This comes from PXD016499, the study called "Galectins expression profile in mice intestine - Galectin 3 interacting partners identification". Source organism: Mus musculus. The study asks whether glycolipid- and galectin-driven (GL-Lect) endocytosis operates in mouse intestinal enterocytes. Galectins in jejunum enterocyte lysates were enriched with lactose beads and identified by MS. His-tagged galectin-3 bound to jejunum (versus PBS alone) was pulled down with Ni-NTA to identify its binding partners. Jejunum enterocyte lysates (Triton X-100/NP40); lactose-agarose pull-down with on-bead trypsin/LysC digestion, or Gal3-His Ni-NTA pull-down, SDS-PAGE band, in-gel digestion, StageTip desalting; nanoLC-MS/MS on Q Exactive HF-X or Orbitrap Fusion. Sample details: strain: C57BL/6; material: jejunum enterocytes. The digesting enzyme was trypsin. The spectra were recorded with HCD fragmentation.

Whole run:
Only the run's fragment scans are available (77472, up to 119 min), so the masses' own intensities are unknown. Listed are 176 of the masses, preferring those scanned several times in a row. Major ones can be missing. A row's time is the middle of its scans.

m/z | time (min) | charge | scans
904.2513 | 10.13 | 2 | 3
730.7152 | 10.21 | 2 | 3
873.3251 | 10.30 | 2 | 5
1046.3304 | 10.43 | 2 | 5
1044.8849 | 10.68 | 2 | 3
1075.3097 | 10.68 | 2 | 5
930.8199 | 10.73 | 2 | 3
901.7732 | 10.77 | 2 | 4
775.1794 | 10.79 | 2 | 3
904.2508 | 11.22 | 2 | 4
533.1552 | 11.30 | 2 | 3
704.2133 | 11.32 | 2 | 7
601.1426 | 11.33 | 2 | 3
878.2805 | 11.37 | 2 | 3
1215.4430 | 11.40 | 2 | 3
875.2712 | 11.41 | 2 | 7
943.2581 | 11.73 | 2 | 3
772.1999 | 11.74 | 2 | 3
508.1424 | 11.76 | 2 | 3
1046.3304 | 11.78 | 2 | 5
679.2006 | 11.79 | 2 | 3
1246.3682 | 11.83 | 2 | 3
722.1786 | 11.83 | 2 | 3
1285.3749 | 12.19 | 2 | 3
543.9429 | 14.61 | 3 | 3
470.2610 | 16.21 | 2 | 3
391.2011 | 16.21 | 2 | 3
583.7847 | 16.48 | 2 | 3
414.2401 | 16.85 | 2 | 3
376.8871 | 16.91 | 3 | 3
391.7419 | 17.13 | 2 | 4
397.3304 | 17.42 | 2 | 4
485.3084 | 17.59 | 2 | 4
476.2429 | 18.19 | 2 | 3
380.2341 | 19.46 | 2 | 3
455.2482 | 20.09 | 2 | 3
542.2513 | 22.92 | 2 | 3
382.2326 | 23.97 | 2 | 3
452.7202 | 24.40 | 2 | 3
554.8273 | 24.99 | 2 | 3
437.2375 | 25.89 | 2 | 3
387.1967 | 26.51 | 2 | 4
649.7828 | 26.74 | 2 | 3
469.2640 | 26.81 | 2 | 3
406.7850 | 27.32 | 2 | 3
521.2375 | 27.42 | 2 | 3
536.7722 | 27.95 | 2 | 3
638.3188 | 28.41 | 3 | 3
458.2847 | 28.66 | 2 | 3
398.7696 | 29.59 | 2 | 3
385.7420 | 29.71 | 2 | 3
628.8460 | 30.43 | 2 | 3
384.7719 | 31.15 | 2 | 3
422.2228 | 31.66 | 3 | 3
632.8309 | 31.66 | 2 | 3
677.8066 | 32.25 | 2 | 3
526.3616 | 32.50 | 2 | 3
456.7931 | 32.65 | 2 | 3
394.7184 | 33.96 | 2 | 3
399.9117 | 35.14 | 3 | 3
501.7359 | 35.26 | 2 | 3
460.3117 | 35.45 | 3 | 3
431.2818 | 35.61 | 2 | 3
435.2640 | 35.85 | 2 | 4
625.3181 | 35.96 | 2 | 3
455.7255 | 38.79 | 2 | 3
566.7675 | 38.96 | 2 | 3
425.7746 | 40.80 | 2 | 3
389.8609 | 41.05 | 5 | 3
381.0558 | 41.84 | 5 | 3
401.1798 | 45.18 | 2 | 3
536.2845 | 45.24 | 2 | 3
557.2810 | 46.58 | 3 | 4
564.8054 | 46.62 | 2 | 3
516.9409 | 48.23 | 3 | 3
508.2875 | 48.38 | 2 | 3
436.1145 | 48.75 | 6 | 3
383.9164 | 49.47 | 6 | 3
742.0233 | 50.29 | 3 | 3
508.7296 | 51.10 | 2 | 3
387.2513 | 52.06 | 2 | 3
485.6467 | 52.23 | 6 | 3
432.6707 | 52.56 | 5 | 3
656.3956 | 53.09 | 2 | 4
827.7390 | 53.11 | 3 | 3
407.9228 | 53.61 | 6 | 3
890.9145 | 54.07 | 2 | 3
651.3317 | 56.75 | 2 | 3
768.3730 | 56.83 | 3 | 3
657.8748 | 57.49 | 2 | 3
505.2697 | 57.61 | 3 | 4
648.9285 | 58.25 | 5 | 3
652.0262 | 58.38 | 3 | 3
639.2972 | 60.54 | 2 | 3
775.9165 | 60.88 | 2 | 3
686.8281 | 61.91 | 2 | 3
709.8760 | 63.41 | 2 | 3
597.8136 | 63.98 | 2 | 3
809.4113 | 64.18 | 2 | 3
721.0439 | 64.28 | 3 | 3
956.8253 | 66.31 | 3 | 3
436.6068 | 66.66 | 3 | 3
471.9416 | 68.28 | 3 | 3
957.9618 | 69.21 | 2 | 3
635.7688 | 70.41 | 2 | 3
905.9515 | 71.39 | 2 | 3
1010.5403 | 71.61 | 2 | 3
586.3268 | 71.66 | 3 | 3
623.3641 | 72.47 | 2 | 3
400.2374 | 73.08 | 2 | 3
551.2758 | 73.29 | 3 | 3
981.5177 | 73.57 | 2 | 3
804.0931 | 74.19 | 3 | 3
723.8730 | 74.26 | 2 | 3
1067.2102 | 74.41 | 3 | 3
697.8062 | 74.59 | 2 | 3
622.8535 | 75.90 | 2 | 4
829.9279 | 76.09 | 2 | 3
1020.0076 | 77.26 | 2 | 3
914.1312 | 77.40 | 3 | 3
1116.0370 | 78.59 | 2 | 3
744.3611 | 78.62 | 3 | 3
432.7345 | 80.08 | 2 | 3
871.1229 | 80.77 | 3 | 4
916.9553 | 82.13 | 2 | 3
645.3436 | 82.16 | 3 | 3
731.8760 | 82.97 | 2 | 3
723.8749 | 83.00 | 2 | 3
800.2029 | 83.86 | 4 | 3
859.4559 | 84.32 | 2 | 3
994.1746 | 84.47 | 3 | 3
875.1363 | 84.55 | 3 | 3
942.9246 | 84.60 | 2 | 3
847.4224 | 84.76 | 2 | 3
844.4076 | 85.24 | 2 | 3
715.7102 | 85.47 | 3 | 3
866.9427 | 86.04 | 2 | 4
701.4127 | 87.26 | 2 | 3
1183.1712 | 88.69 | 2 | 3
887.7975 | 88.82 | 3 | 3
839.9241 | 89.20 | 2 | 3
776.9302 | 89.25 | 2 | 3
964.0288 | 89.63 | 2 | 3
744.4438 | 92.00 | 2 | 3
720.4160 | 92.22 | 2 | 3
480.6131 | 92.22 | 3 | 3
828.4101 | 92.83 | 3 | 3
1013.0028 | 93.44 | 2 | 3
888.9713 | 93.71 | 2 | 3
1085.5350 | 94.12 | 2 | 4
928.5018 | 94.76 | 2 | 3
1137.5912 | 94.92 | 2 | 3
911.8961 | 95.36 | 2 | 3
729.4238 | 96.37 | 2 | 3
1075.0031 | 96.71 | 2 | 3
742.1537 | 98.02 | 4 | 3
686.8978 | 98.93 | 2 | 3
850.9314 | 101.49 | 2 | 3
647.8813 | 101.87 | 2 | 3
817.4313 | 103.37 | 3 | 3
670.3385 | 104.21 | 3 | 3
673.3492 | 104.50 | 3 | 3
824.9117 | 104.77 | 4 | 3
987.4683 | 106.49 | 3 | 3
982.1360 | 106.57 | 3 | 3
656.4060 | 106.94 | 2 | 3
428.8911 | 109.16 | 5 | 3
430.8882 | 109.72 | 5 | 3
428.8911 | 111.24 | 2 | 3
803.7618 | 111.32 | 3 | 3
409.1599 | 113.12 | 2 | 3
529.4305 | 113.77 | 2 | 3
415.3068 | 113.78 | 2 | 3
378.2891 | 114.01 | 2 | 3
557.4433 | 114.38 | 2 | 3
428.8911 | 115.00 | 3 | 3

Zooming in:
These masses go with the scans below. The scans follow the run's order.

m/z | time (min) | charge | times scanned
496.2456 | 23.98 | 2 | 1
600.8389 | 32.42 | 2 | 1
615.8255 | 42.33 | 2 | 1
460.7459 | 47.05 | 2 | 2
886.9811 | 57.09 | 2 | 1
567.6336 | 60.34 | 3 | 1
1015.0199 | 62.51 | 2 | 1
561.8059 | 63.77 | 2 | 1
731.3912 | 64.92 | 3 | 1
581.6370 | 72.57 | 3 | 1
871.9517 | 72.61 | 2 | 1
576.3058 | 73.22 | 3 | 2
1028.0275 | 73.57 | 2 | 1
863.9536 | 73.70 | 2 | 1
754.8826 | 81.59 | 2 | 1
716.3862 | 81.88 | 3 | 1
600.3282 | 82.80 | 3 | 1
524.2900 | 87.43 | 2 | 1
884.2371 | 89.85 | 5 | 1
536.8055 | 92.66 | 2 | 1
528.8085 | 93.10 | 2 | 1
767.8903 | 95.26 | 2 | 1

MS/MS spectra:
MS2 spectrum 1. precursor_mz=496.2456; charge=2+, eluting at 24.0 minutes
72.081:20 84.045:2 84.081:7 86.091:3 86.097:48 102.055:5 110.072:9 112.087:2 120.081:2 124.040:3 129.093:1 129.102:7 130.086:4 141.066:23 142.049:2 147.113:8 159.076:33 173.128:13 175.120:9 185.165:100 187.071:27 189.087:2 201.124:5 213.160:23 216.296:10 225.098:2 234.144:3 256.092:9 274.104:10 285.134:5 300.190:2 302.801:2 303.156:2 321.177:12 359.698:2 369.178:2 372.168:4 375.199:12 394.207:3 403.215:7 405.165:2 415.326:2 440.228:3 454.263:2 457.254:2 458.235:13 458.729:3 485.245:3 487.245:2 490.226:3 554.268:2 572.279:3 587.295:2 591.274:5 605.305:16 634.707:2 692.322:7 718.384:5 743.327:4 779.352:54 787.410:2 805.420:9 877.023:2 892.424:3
Best match: GESLFHSSK - very strong
Ions assigned: [(84.045, "immonium E-H2O"), (84.081, "immonium K-NH3"), (86.097, "immonium L/I"), (102.055, "immonium E"), (110.072, "immonium H"), (120.081, "immonium F"), (129.102, "y1-H2O"), (130.086, "y1-NH3"), (147.113, "y1"), (159.076, "a2"), (187.071, "b2"), (234.144, "y2"), (256.092, "b3-H2O"), (274.104, "b3"), (303.156, "y5++"), (321.177, "y3"), (359.698, "y6++"), (369.178, "b4-H2O"), (372.168, "int. FHS"), (394.207, "y7-H2O++"), (403.215, "y7++"), (440.228, "y4-H2O"), (458.235, "y4"), (458.729, "y8-H2O++"), (487.245, "precursor-H2O++"), (587.295, "y5-H2O"), (605.305, "y5"), (718.384, "y6"), (787.410, "y7-H2O"), (805.420, "y7")]

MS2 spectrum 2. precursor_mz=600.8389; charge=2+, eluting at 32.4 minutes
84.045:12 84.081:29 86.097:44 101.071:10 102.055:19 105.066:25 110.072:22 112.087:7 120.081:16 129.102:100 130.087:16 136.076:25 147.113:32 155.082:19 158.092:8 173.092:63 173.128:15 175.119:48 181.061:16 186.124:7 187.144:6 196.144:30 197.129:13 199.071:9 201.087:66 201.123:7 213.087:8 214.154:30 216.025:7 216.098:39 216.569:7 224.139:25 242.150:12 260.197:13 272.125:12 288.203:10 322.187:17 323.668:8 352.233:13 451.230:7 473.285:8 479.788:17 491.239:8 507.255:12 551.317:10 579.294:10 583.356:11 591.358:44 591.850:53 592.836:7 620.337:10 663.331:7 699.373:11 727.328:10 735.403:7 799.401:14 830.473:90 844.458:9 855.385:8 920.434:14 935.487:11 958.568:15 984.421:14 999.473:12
Best match: ISRLEEQLGR - strong
Ions assigned: [(84.045, "immonium E-H2O"), (86.097, "immonium L/I"), (101.071, "immonium Q"), (102.055, "immonium E"), (112.087, "immonium R-NH3"), (158.092, "y1-NH3"), (173.128, "a2"), (175.119, "y1"), (201.123, "b2"), (473.285, "y4"), (844.458, "y7")]
Probably co-isolated: QIKPLLSASSR (2+, m/z 600.36): b2 242.150, y5 507.255, y6 620.337, y8 830.473, y9 958.568

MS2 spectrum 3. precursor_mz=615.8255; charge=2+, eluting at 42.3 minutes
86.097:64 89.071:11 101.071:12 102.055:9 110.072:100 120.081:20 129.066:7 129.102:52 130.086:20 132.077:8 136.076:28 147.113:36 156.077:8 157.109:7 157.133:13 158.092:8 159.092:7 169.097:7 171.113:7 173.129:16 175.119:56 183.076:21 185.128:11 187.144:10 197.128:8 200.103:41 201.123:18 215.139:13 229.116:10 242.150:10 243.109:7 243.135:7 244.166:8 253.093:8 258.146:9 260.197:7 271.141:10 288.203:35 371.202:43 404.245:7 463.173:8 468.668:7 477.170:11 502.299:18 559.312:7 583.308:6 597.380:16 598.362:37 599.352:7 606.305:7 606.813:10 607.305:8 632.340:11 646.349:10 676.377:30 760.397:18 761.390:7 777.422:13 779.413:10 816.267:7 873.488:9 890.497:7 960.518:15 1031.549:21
Best match: AQASLNSGVDLR - very strong
Ions assigned: [(86.097, "immonium L/I"), (101.071, "immonium Q"), (157.109, "y1-H2O"), (158.092, "y1-NH3"), (175.119, "y1"), (183.076, "b2-NH3"), (200.103, "b2"), (271.141, "b3"), (288.203, "y2"), (502.299, "y4"), (559.312, "y5"), (606.813, "precursor-H2O++"), (607.305, "precursor-NH3++"), (646.349, "y6"), (760.397, "y7"), (873.488, "y8"), (960.518, "y9"), (1031.549, "y10")]

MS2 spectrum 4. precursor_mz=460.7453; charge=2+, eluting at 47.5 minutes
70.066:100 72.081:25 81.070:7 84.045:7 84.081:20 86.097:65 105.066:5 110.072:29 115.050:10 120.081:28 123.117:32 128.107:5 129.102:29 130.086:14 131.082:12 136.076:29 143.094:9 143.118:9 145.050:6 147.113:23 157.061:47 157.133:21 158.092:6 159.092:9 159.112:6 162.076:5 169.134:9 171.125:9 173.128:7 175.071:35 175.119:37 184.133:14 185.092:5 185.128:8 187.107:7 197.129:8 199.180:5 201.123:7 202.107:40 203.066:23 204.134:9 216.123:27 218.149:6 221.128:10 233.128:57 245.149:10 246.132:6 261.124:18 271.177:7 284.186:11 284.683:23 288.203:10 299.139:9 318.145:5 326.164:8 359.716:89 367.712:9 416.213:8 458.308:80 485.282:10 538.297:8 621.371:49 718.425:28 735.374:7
Best match: SDPYGIIR - moderate
Ions assigned: [(70.066, "immonium P"), (86.097, "immonium L/I"), (136.076, "immonium Y"), (158.092, "y1-NH3"), (175.071, "a2"), (175.119, "y1"), (203.066, "b2"), (233.128, "int. PY-CO"), (261.124, "int. PY"), (271.177, "y2-NH3"), (288.203, "y2"), (318.145, "int. PYG"), (359.716, "y6++"), (458.308, "y4"), (621.371, "y5"), (718.425, "y6")]

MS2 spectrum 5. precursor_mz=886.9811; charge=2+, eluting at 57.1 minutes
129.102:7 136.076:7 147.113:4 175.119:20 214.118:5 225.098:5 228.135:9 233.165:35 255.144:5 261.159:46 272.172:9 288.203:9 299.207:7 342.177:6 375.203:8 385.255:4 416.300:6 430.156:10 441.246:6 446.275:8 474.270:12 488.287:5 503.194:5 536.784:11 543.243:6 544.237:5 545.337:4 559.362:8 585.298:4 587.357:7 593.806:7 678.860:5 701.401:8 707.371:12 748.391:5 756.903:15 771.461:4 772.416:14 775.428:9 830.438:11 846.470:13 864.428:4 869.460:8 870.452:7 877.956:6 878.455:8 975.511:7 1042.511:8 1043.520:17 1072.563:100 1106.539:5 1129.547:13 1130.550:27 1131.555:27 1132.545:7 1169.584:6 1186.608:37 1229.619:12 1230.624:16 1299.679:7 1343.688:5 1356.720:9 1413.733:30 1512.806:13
Best match: IFVGGLNPEATEEKIR - very strong
Ions assigned: [(175.119, "y1"), (214.118, "int. VGG"), (228.135, "int. LN"), (233.165, "a2"), (261.159, "b2"), (288.203, "y2"), (342.177, "int. GGLN"), (416.300, "y3"), (446.275, "a5"), (474.270, "b5"), (536.784, "y9++"), (545.337, "y4"), (559.362, "a6"), (585.298, "y10-NH3++"), (587.357, "b6"), (593.806, "y10++"), (678.860, "y12++"), (701.401, "b7"), (707.371, "y13++"), (748.391, "y14-NH3++"), (756.903, "y14++"), (775.428, "y6"), (830.438, "y15++"), (846.470, "y7"), (975.511, "y8"), (1072.563, "y9"), (1169.584, "y10-NH3"), (1186.608, "y10"), (1299.679, "y11"), (1356.720, "y12"), (1413.733, "y13"), (1512.806, "y14")]
Probably co-isolated: DGGEALVSPDGTVTEAPR (2+, m/z 885.93): y2 272.172, b5 430.156, b6 543.243, y10 1042.511, y11 1129.547

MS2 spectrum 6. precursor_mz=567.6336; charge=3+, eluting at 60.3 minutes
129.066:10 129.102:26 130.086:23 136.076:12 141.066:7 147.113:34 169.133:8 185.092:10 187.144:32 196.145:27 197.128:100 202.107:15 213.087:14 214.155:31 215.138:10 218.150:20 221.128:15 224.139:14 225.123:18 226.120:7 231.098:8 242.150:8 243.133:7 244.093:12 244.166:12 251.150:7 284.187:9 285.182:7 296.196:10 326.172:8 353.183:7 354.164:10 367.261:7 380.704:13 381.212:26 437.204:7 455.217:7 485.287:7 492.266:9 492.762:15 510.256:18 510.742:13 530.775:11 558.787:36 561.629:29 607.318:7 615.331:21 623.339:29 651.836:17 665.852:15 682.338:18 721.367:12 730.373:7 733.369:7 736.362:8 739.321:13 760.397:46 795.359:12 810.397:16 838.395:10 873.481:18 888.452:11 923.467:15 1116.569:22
Best match: QLETIDQLHLEYAK - very strong
Ions assigned: [(129.102, "y1-H2O"), (130.086, "y1-NH3"), (136.076, "immonium Y"), (147.113, "y1"), (187.144, "int. TI-CO"), (197.128, "int. TI-H2O"), (213.087, "int. ET-H2O"), (214.155, "a2"), (215.138, "int. TI"), (218.150, "y2"), (224.139, "b2-H2O"), (225.123, "b2-NH3"), (231.098, "int. ET"), (242.150, "b2"), (243.133, "int. LE"), (244.093, "int. DQ"), (251.150, "int. LH"), (353.183, "b3-H2O"), (354.164, "b3-NH3"), (380.704, "y6++"), (381.212, "y3"), (455.217, "b4-NH3"), (492.266, "y8-H2O++"), (492.762, "y8-NH3++"), (510.256, "y4"), (530.775, "b9-H2O++"), (558.787, "y9++"), (561.629, "precursor-H2O+++"), (615.331, "y10++"), (623.339, "y5"), (651.836, "b11-H2O++"), (665.852, "y11++"), (682.338, "b6-H2O"), (721.367, "y12-H2O++"), (730.373, "y12++"), (733.369, "b12-H2O++"), (760.397, "y6"), (810.397, "b7-H2O"), (873.481, "y7"), (1116.569, "y9")]

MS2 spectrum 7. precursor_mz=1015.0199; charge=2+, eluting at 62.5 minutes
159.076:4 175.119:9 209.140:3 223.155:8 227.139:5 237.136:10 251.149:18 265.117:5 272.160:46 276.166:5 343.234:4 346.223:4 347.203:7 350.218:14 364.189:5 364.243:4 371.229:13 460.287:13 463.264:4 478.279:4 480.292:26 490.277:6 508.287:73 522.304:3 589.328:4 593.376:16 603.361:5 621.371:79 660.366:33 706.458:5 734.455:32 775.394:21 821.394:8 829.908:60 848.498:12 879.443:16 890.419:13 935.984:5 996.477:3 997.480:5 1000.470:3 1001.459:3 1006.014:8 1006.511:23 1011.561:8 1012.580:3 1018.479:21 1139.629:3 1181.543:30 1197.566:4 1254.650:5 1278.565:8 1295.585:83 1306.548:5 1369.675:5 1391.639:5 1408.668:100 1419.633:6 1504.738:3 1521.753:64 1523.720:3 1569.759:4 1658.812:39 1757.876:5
Best match: SAIVHLINYQDDAELATR - very strong
Ions assigned: [(159.076, "b2"), (175.119, "y1"), (209.140, "int. VH-CO"), (223.155, "int. HL-CO"), (237.136, "int. VH"), (251.149, "int. HL"), (272.160, "b3"), (276.166, "y2"), (343.234, "a4"), (347.203, "y3"), (350.218, "int. IVH"), (371.229, "b4"), (460.287, "y4"), (478.279, "int. HLIN"), (480.292, "a5"), (490.277, "b5-H2O"), (508.287, "b5"), (589.328, "y5"), (593.376, "a6"), (603.361, "b6-H2O"), (621.371, "b6"), (660.366, "y6"), (706.458, "a7"), (734.455, "b7"), (775.394, "y7"), (821.394, "y14-NH3++"), (829.908, "y14++"), (848.498, "b8"), (879.443, "y15++"), (890.419, "y8"), (935.984, "y16++"), (1000.470, "y9-H2O"), (1001.459, "y9-NH3"), (1006.014, "precursor-H2O++"), (1006.511, "precursor-NH3++"), (1011.561, "b9"), (1018.479, "y9"), (1139.629, "b10"), (1181.543, "y10"), (1254.650, "b11"), (1278.565, "y11-NH3"), (1295.585, "y11"), (1369.675, "b12"), (1391.639, "y12-NH3"), (1408.668, "y12"), (1504.738, "y13-NH3"), (1521.753, "y13"), (1569.759, "b14"), (1658.812, "y14"), (1757.876, "y15")]

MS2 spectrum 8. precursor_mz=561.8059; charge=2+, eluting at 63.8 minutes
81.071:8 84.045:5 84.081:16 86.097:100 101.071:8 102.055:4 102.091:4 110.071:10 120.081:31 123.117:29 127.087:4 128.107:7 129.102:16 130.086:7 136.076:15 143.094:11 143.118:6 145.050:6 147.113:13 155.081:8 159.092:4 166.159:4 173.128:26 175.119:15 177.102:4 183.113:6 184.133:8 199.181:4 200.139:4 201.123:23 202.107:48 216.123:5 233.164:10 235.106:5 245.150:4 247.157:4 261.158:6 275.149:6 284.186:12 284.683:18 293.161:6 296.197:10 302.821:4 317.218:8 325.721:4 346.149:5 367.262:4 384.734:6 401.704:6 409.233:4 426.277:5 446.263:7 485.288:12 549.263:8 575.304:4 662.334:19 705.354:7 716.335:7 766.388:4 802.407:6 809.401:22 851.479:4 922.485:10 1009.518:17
Best match: ISLFSEEGLK - very strong
Ions assigned: [(84.045, "immonium E-H2O"), (84.081, "immonium K-NH3"), (86.097, "immonium L/I"), (102.055, "immonium E"), (120.081, "immonium F"), (129.102, "y1-H2O"), (130.086, "y1-NH3"), (147.113, "y1"), (173.128, "a2"), (183.113, "b2-H2O"), (201.123, "b2"), (233.164, "int. LF-CO"), (235.106, "int. FS"), (261.158, "int. LF"), (296.197, "b3-H2O"), (317.218, "y3"), (446.263, "y4"), (575.304, "y5"), (662.334, "y6"), (809.401, "y7"), (922.485, "y8"), (1009.518, "y9")]

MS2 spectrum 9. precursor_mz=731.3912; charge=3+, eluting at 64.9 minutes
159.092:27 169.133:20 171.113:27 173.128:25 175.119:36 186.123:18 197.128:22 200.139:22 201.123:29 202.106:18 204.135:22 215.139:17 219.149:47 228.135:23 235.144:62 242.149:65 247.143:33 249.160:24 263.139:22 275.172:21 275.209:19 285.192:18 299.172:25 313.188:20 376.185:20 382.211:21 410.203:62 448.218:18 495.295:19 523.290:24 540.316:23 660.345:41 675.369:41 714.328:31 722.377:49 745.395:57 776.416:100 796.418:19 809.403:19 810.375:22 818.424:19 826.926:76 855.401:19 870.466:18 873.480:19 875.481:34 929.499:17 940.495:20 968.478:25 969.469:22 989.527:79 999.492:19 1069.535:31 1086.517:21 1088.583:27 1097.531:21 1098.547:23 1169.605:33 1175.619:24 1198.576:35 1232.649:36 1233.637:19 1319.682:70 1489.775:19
Best match: AGLANLYGISGSVNVTGDEVKK - very strong
Ions assigned: [(171.113, "int. GL"), (173.128, "int. IS-CO"), (200.139, "int. NL-CO"), (201.123, "int. IS"), (228.135, "int. NL"), (242.149, "b3"), (275.209, "y2"), (285.192, "a4"), (299.172, "int. LAN"), (313.188, "b4"), (410.203, "b5-NH3"), (448.218, "int. NLYG"), (523.290, "b6-NH3"), (540.316, "b6"), (660.345, "y13++"), (675.369, "y6"), (745.395, "y15++"), (776.416, "y7"), (818.424, "y16-NH3++"), (826.926, "y16++"), (873.480, "b9"), (875.481, "y8"), (940.495, "y18++"), (989.527, "y9"), (1088.583, "y10"), (1175.619, "y11"), (1232.649, "y12"), (1319.682, "y13"), (1489.775, "y15")]

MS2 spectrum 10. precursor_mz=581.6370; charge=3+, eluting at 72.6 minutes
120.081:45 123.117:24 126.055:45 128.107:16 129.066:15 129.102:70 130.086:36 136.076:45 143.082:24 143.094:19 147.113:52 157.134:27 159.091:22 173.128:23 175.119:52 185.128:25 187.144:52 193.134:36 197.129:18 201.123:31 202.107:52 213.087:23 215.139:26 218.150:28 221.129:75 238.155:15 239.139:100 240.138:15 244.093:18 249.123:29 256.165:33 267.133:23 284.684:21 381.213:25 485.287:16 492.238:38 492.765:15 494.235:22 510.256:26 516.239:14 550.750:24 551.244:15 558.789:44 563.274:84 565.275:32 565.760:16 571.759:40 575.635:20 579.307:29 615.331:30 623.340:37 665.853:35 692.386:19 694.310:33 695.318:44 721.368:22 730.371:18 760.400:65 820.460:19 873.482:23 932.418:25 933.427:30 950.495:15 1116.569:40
Relative to scan 6, the neutral mass is about 42.01 Da heavier. Shared peaks include scan 6's y5, y6, y7, y9, y9++, y10++, y11++ and y12++.
Best match: [Acetyl]-QLETIDQLHLEYAK - moderate
Ions assigned: [(129.102, "y1-H2O"), (130.086, "y1-NH3"), (136.076, "immonium Y"), (143.082, "a1"), (147.113, "y1"), (201.123, "y2-NH3"), (218.150, "y2"), (256.165, "a2"), (267.133, "b2-NH3"), (381.213, "y3"), (492.765, "y8-NH3++"), (494.235, "int. DQLH"), (510.256, "y4"), (558.789, "y9++"), (575.635, "precursor-H2O+++"), (615.331, "y10++"), (623.340, "y5"), (665.853, "y11++"), (721.368, "y12-H2O++"), (730.371, "y12++"), (760.400, "y6"), (873.482, "y7"), (1116.569, "y9")]

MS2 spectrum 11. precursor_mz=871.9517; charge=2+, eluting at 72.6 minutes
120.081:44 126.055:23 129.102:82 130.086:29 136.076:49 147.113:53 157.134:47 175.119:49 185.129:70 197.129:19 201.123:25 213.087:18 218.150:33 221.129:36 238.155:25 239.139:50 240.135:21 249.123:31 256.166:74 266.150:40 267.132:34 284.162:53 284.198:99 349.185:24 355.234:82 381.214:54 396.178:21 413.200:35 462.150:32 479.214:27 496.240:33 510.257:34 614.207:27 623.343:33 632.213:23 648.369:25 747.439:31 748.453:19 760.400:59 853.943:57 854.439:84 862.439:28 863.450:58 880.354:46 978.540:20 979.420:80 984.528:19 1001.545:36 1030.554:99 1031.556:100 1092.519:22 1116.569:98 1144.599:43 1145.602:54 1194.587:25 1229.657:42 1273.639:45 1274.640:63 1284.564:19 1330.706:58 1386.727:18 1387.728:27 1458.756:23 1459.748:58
Best match: [Acetyl]-QLETIDQLHLEYAK - very weak
Ions assigned: [(129.102, "y1-H2O"), (130.086, "y1-NH3"), (136.076, "immonium Y"), (147.113, "y1"), (201.123, "y2-NH3"), (218.150, "y2"), (256.166, "a2"), (266.150, "b2-H2O"), (267.132, "b2-NH3"), (284.162, "b2"), (381.214, "y3"), (396.178, "b3-NH3"), (413.200, "b3"), (496.240, "b4-H2O"), (510.257, "y4"), (623.343, "y5"), (760.400, "y6"), (1001.545, "y8"), (1116.569, "y9"), (1229.657, "y10"), (1330.706, "y11"), (1459.748, "y12")]

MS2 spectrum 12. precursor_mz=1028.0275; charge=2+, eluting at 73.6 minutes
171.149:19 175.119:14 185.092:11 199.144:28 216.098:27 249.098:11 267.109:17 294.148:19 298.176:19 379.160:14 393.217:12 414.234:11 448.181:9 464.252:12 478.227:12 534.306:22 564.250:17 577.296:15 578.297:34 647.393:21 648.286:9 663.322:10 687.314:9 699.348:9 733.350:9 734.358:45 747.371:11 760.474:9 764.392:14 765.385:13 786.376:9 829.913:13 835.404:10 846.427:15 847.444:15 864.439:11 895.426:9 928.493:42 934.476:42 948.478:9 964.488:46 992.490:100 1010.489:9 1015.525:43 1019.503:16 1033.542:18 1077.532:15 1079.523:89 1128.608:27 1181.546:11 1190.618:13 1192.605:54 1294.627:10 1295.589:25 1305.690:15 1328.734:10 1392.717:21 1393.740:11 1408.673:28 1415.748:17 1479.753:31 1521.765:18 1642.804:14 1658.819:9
Best match: no confident match

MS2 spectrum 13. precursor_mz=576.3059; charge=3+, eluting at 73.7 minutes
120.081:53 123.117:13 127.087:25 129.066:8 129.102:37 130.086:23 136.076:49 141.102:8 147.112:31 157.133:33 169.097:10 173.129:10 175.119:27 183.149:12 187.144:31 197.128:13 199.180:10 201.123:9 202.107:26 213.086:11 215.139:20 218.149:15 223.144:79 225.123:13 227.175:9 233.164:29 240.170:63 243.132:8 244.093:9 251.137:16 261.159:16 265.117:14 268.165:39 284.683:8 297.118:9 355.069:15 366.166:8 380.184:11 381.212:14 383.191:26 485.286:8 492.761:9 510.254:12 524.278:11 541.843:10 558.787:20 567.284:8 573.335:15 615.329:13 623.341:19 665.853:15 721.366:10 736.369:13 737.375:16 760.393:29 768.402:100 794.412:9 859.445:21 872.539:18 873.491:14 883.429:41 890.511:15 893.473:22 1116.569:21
Against scan 6, this peptide measures about 26.02 Da heavier. The peaks in common include scan 6's y3, y4, y5, y6, y9, y9++, y10++ and y11++. Moved by the same mass: scan 6's b2 to 268.165.
Best match: [Delta:H(2)C(2)]-QLETIDQLHLEYAK - moderate
Ions assigned: [(127.087, "a1"), (129.102, "y1-H2O"), (130.086, "y1-NH3"), (136.076, "immonium Y"), (147.112, "y1"), (201.123, "y2-NH3"), (218.149, "y2"), (240.170, "a2"), (251.137, "b2-NH3"), (268.165, "b2"), (380.184, "b3-NH3"), (381.212, "y3"), (492.761, "y8-NH3++"), (510.254, "y4"), (558.787, "y9++"), (615.329, "y10++"), (623.341, "y5"), (665.853, "y11++"), (721.366, "y12-H2O++"), (760.393, "y6"), (1116.569, "y9")]

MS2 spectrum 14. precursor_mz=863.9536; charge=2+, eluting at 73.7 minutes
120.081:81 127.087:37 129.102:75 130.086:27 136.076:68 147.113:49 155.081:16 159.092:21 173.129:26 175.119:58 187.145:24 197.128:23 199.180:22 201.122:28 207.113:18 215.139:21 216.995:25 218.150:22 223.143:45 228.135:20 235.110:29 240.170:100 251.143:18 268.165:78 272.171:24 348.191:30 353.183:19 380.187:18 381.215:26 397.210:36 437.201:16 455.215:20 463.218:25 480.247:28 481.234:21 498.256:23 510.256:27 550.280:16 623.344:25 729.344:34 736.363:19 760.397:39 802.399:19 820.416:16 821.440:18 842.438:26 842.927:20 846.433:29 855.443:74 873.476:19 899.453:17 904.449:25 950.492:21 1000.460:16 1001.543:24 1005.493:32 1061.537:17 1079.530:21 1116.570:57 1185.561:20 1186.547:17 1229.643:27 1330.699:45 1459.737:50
Compared with scan 6, the neutral mass is about 26.01 Da heavier. The peaks in common include that scan's y1, y2, y3, y4, y5, y6, y7 and y9. Shifted by that mass: that scan's b2 to 268.165.
Best match: [Delta:H(2)C(2)]-QLETIDQLHLEYAK - strong
Ions assigned: [(127.087, "a1"), (129.102, "y1-H2O"), (130.086, "y1-NH3"), (136.076, "immonium Y"), (147.113, "y1"), (155.081, "b1"), (187.145, "int. TI-CO"), (197.128, "int. TI-H2O"), (201.122, "y2-NH3"), (207.113, "int. YA-CO"), (215.139, "int. TI"), (218.150, "y2"), (235.110, "int. YA"), (240.170, "a2"), (251.143, "b2-NH3"), (268.165, "b2"), (380.187, "b3-NH3"), (381.215, "y3"), (397.210, "b3"), (480.247, "b4-H2O"), (481.234, "b4-NH3"), (498.256, "b4"), (510.256, "y4"), (550.280, "y9-NH3++"), (623.344, "y5"), (760.397, "y6"), (855.443, "precursor-NH3++"), (873.476, "y7"), (950.492, "b8-NH3"), (1001.543, "y8"), (1116.570, "y9"), (1229.643, "y10"), (1330.699, "y11"), (1459.737, "y12")]

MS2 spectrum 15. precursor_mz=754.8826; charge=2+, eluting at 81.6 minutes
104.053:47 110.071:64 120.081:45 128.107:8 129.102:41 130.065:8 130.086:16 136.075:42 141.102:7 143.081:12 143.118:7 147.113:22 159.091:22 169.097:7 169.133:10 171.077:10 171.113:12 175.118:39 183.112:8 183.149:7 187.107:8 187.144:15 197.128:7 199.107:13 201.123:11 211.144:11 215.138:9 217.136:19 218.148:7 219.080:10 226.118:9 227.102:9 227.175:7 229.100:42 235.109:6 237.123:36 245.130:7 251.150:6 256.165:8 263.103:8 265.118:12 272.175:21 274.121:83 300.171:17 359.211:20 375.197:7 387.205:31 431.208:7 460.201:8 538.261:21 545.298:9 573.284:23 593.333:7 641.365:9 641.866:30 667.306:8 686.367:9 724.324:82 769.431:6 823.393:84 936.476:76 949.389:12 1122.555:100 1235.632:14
Best match: AAMIWIVGEYAER - very strong
Ions assigned: [(104.053, "immonium M"), (136.075, "immonium Y"), (143.081, "b2"), (159.091, "immonium W"), (175.118, "y1"), (217.136, "int. MI-CO"), (235.109, "int. YA"), (245.130, "int. MI"), (272.175, "int. IW-CO"), (274.121, "b3"), (300.171, "int. IW"), (359.211, "a4"), (375.197, "y3"), (387.205, "b4"), (431.208, "int. MIW"), (538.261, "y4"), (573.284, "b5"), (667.306, "y5"), (686.367, "b6"), (724.324, "y6"), (823.393, "y7"), (936.476, "y8"), (1122.555, "y9"), (1235.632, "y10")]

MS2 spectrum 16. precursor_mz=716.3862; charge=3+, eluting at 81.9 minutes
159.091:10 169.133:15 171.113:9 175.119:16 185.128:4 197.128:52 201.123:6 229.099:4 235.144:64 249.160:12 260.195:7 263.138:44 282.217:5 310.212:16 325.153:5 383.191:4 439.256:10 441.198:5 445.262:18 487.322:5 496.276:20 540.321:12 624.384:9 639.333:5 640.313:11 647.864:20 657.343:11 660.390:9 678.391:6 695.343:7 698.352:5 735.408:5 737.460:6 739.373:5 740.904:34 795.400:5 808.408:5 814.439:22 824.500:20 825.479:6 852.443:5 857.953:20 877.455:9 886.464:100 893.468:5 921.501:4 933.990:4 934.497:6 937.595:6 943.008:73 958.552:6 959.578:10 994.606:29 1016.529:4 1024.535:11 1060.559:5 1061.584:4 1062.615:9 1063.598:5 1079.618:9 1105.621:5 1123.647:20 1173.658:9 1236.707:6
Best match: VYIGSFWSQPLLVPDNRR - very strong
Ions assigned: [(159.091, "immonium W"), (169.133, "int. VP-CO"), (171.113, "int. IG"), (175.119, "y1"), (197.128, "int. VP"), (235.144, "a2"), (263.138, "b2"), (310.212, "int. LVP"), (445.262, "y3"), (540.321, "y9++"), (639.333, "y5-H2O"), (640.313, "y5-NH3"), (647.864, "y11++"), (657.343, "y5"), (740.904, "y12++"), (814.439, "y13++"), (857.953, "y14++"), (877.455, "y15-H2O++"), (886.464, "y15++"), (934.497, "y16-NH3++"), (943.008, "y16++"), (1024.535, "y17++"), (1062.615, "y9-NH3")]

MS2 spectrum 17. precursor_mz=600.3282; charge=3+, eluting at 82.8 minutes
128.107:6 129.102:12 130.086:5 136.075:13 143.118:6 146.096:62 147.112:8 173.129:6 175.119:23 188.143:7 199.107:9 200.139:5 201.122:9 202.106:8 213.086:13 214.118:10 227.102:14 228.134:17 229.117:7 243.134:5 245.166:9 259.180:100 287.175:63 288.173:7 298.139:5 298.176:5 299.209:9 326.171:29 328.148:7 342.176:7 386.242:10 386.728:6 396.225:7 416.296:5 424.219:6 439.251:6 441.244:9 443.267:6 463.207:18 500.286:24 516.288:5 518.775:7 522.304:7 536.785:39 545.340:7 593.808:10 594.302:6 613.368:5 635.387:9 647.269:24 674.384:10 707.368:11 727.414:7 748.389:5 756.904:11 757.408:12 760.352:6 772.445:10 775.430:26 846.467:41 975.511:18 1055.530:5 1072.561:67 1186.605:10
Compared with scan 5, this peptide measures about 26.02 Da heavier. Shared peaks include scan 5's y7, y8, y9, y9++, y10, y10++, y13++ and y14++. Moved by the same mass: that scan's b2 to 287.175, b5 to 500.286, b6 to 613.368, b7 to 727.414.
Best match: [Delta:H(2)C(2)]-IFVGGLNPEATEEKIR - strong
Ions assigned: [(175.119, "y1"), (199.107, "int. PE-CO"), (200.139, "y3-NH3++"), (214.118, "int. VGG"), (227.102, "int. PE"), (228.134, "int. LN"), (259.180, "a2"), (287.175, "b2"), (298.139, "int. PEA"), (342.176, "int. GGLN"), (386.242, "b3"), (416.296, "y3"), (443.267, "b4"), (500.286, "b5"), (536.785, "y9++"), (545.340, "y4"), (593.808, "y10++"), (613.368, "b6"), (674.384, "y5"), (707.368, "y13++"), (727.414, "b7"), (748.389, "y14-NH3++"), (756.904, "y14++"), (757.408, "y14++ 13C"), (775.430, "y6"), (846.467, "y7"), (975.511, "y8"), (1055.530, "y9-NH3"), (1072.561, "y9"), (1186.605, "y10")]

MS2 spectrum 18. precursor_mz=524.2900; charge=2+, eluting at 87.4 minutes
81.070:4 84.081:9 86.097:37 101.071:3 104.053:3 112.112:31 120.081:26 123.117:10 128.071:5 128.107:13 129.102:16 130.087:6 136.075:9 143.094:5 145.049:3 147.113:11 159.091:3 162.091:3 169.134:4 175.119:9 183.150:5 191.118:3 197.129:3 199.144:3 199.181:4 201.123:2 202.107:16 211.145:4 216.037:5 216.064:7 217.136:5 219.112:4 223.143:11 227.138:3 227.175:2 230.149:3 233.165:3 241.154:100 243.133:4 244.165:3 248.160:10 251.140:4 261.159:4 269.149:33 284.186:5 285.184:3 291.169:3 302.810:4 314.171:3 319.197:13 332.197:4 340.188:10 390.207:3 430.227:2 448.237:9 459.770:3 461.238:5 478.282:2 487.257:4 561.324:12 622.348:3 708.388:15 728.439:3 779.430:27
Best match: [Delta:H(2)C(2)]-ELAFLEATK - strong
Ions assigned: [(84.081, "immonium K-NH3"), (86.097, "immonium L/I"), (120.081, "immonium F"), (128.071, "a1"), (129.102, "y1-H2O"), (130.087, "y1-NH3"), (147.113, "y1"), (191.118, "int. AF-CO"), (219.112, "int. AF"), (230.149, "y2-H2O"), (233.165, "int. FL-CO"), (241.154, "a2"), (243.133, "int. LE"), (248.160, "y2"), (251.140, "b2-H2O"), (261.159, "int. FL"), (269.149, "b2"), (314.171, "int. LEA"), (319.197, "y3"), (332.197, "int. LAF"), (340.188, "b3"), (430.227, "y4-H2O"), (448.237, "y4"), (461.238, "int. AFLE"), (487.257, "b4"), (561.324, "y5"), (708.388, "y6"), (779.430, "y7")]

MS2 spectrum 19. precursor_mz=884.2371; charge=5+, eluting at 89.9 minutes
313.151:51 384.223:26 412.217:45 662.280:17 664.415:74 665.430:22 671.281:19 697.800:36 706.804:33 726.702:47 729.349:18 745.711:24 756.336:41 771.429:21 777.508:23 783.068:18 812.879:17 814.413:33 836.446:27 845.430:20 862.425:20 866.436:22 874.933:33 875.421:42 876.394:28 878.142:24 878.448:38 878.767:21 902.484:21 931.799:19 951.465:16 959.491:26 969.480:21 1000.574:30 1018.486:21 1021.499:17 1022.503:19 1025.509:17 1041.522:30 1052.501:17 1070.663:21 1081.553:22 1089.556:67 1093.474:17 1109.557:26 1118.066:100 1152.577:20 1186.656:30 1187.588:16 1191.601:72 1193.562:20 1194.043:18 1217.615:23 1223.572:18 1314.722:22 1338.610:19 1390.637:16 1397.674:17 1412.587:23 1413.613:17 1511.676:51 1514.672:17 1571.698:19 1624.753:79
Best match: AYFQQHGC[Carbamidomethyl]TFTAVIPTNVFGPYDNFNIEDGHVLPGLIHK - strong
Ions assigned: [(313.151, "int. PTN"), (412.217, "int. PTNV"), (662.280, "b11-H2O++"), (664.415, "y6"), (671.281, "b11++"), (697.800, "b12-H2O++"), (706.804, "b12++"), (726.702, "y19+++"), (745.711, "y20+++"), (756.336, "b13++"), (771.429, "y14++"), (777.508, "y7"), (812.879, "b14++"), (836.446, "y15-NH3++"), (931.799, "y25+++"), (959.491, "y17++"), (969.480, "y26+++"), (1018.486, "b18++"), (1070.663, "y10"), (1089.556, "y19++"), (1093.474, "b9"), (1109.557, "y20-NH3++"), (1118.066, "y20++"), (1191.601, "y21++"), (1314.722, "y12"), (1412.587, "b12"), (1511.676, "b13"), (1624.753, "b14")]

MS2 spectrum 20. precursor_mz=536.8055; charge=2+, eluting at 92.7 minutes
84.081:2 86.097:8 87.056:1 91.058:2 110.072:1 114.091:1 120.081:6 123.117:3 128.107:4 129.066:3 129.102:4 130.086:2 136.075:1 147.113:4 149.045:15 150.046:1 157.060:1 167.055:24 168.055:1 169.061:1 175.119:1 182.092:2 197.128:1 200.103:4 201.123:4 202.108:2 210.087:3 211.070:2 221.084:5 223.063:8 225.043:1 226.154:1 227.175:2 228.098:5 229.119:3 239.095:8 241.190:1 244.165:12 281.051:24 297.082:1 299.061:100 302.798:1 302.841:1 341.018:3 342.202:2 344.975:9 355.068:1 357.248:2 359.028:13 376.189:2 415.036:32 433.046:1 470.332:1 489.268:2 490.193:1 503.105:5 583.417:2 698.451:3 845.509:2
Best match: [Acetyl]-NAFDLLLPK - moderate
Ions assigned: [(84.081, "immonium K-NH3"), (86.097, "immonium L/I"), (87.056, "immonium N"), (120.081, "immonium F"), (129.066, "a1"), (129.102, "y1-H2O"), (130.086, "y1-NH3"), (147.113, "y1"), (157.060, "b1"), (200.103, "a2"), (210.087, "b2-H2O"), (211.070, "b2-NH3"), (226.154, "y2-H2O"), (228.098, "b2"), (244.165, "y2"), (357.248, "y3"), (470.332, "y4"), (490.193, "b4"), (583.417, "y5"), (698.451, "y6"), (845.509, "y7")]

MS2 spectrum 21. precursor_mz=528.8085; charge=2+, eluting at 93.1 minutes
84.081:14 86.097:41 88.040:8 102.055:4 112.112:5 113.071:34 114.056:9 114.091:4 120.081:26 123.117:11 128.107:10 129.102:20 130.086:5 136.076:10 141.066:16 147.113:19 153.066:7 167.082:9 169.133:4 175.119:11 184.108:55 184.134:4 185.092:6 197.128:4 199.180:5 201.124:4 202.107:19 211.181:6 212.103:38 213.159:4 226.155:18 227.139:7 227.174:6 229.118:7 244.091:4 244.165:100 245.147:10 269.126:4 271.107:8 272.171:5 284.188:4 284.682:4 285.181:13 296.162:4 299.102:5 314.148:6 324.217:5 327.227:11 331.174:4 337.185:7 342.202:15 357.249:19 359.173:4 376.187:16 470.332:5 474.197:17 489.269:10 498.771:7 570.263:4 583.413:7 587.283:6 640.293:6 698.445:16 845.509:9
Best match: [Delta:H(2)C(2)]-NAFDLLLPK - strong
Ions assigned: [(84.081, "immonium K-NH3"), (86.097, "immonium L/I"), (88.040, "immonium D"), (113.071, "a1"), (120.081, "immonium F"), (129.102, "y1-H2O"), (130.086, "y1-NH3"), (141.066, "b1"), (147.113, "y1"), (184.108, "a2"), (199.180, "int. LL-CO"), (201.124, "int. DL-CO"), (212.103, "b2"), (226.155, "y2-H2O"), (227.139, "y2-NH3"), (227.174, "int. LL"), (229.118, "int. DL"), (244.165, "y2"), (331.174, "a3"), (342.202, "int. DLL"), (357.249, "y3"), (359.173, "b3"), (376.187, "int. FDL"), (470.332, "y4"), (474.197, "b4"), (489.269, "int. FDLL"), (570.263, "b5-NH3"), (583.413, "y5"), (587.283, "b5"), (698.445, "y6"), (845.509, "y7")]

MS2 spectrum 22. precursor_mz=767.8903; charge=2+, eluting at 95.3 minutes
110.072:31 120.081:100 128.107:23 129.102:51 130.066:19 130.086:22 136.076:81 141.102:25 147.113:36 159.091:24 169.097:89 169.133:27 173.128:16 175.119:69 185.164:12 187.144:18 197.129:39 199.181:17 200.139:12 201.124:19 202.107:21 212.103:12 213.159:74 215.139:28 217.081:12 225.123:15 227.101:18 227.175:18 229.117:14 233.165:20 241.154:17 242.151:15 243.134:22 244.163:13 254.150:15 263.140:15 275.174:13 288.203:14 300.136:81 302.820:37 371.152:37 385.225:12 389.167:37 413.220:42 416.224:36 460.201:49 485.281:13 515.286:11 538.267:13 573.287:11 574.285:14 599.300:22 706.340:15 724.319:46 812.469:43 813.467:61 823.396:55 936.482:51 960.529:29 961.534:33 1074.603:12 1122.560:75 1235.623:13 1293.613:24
Against scan 15, the neutral mass is about 26.02 Da heavier. Recurring here: scan 15's y1, y4, y6, y7, y8, y9 and y10. Moved by the same mass: scan 15's b2 to 169.097, b3 to 300.136, b4 to 413.220, b5 to 599.300.
Best match: [Delta:H(2)C(2)]-AAMIWIVGEYAER - strong
Ions assigned: [(136.076, "immonium Y"), (141.102, "a2"), (159.091, "immonium W"), (169.097, "b2"), (175.119, "y1"), (300.136, "b3"), (385.225, "a4"), (413.220, "b4"), (538.267, "y4"), (599.300, "b5"), (724.319, "y6"), (823.396, "y7"), (936.482, "y8"), (1122.560, "y9"), (1235.623, "y10")]

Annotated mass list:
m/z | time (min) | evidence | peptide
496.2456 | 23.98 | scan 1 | GESLFHSSK
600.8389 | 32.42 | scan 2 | ISRLEEQLGR
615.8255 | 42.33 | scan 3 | AQASLNSGVDLR
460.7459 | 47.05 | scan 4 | SDPYGIIR (uncertain)
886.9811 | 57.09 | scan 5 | IFVGGLNPEATEEKIR
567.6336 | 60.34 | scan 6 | QLETIDQLHLEYAK
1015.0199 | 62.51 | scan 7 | SAIVHLINYQDDAELATR
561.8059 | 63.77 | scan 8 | ISLFSEEGLK
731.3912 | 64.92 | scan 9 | AGLANLYGISGSVNVTGDEVKK
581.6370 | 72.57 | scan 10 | [Acetyl]-QLETIDQLHLEYAK (uncertain)
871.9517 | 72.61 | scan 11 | [Acetyl]-QLETIDQLHLEYAK (only a guess)
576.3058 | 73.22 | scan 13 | [Delta:H(2)C(2)]-QLETIDQLHLEYAK (uncertain)
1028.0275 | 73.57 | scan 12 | unlabelled
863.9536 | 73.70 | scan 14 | [Delta:H(2)C(2)]-QLETIDQLHLEYAK
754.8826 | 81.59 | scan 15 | AAMIWIVGEYAER
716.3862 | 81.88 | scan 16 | VYIGSFWSQPLLVPDNRR
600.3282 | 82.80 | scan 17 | [Delta:H(2)C(2)]-IFVGGLNPEATEEKIR
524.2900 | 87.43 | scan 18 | [Delta:H(2)C(2)]-ELAFLEATK
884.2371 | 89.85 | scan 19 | AYFQQHGC[Carbamidomethyl]TFTAVIPTNVFGPYDNFNIEDGHVLPGLIHK
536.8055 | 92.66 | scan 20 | [Acetyl]-NAFDLLLPK (uncertain)
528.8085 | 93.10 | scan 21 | [Delta:H(2)C(2)]-NAFDLLLPK
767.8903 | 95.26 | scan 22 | [Delta:H(2)C(2)]-AAMIWIVGEYAER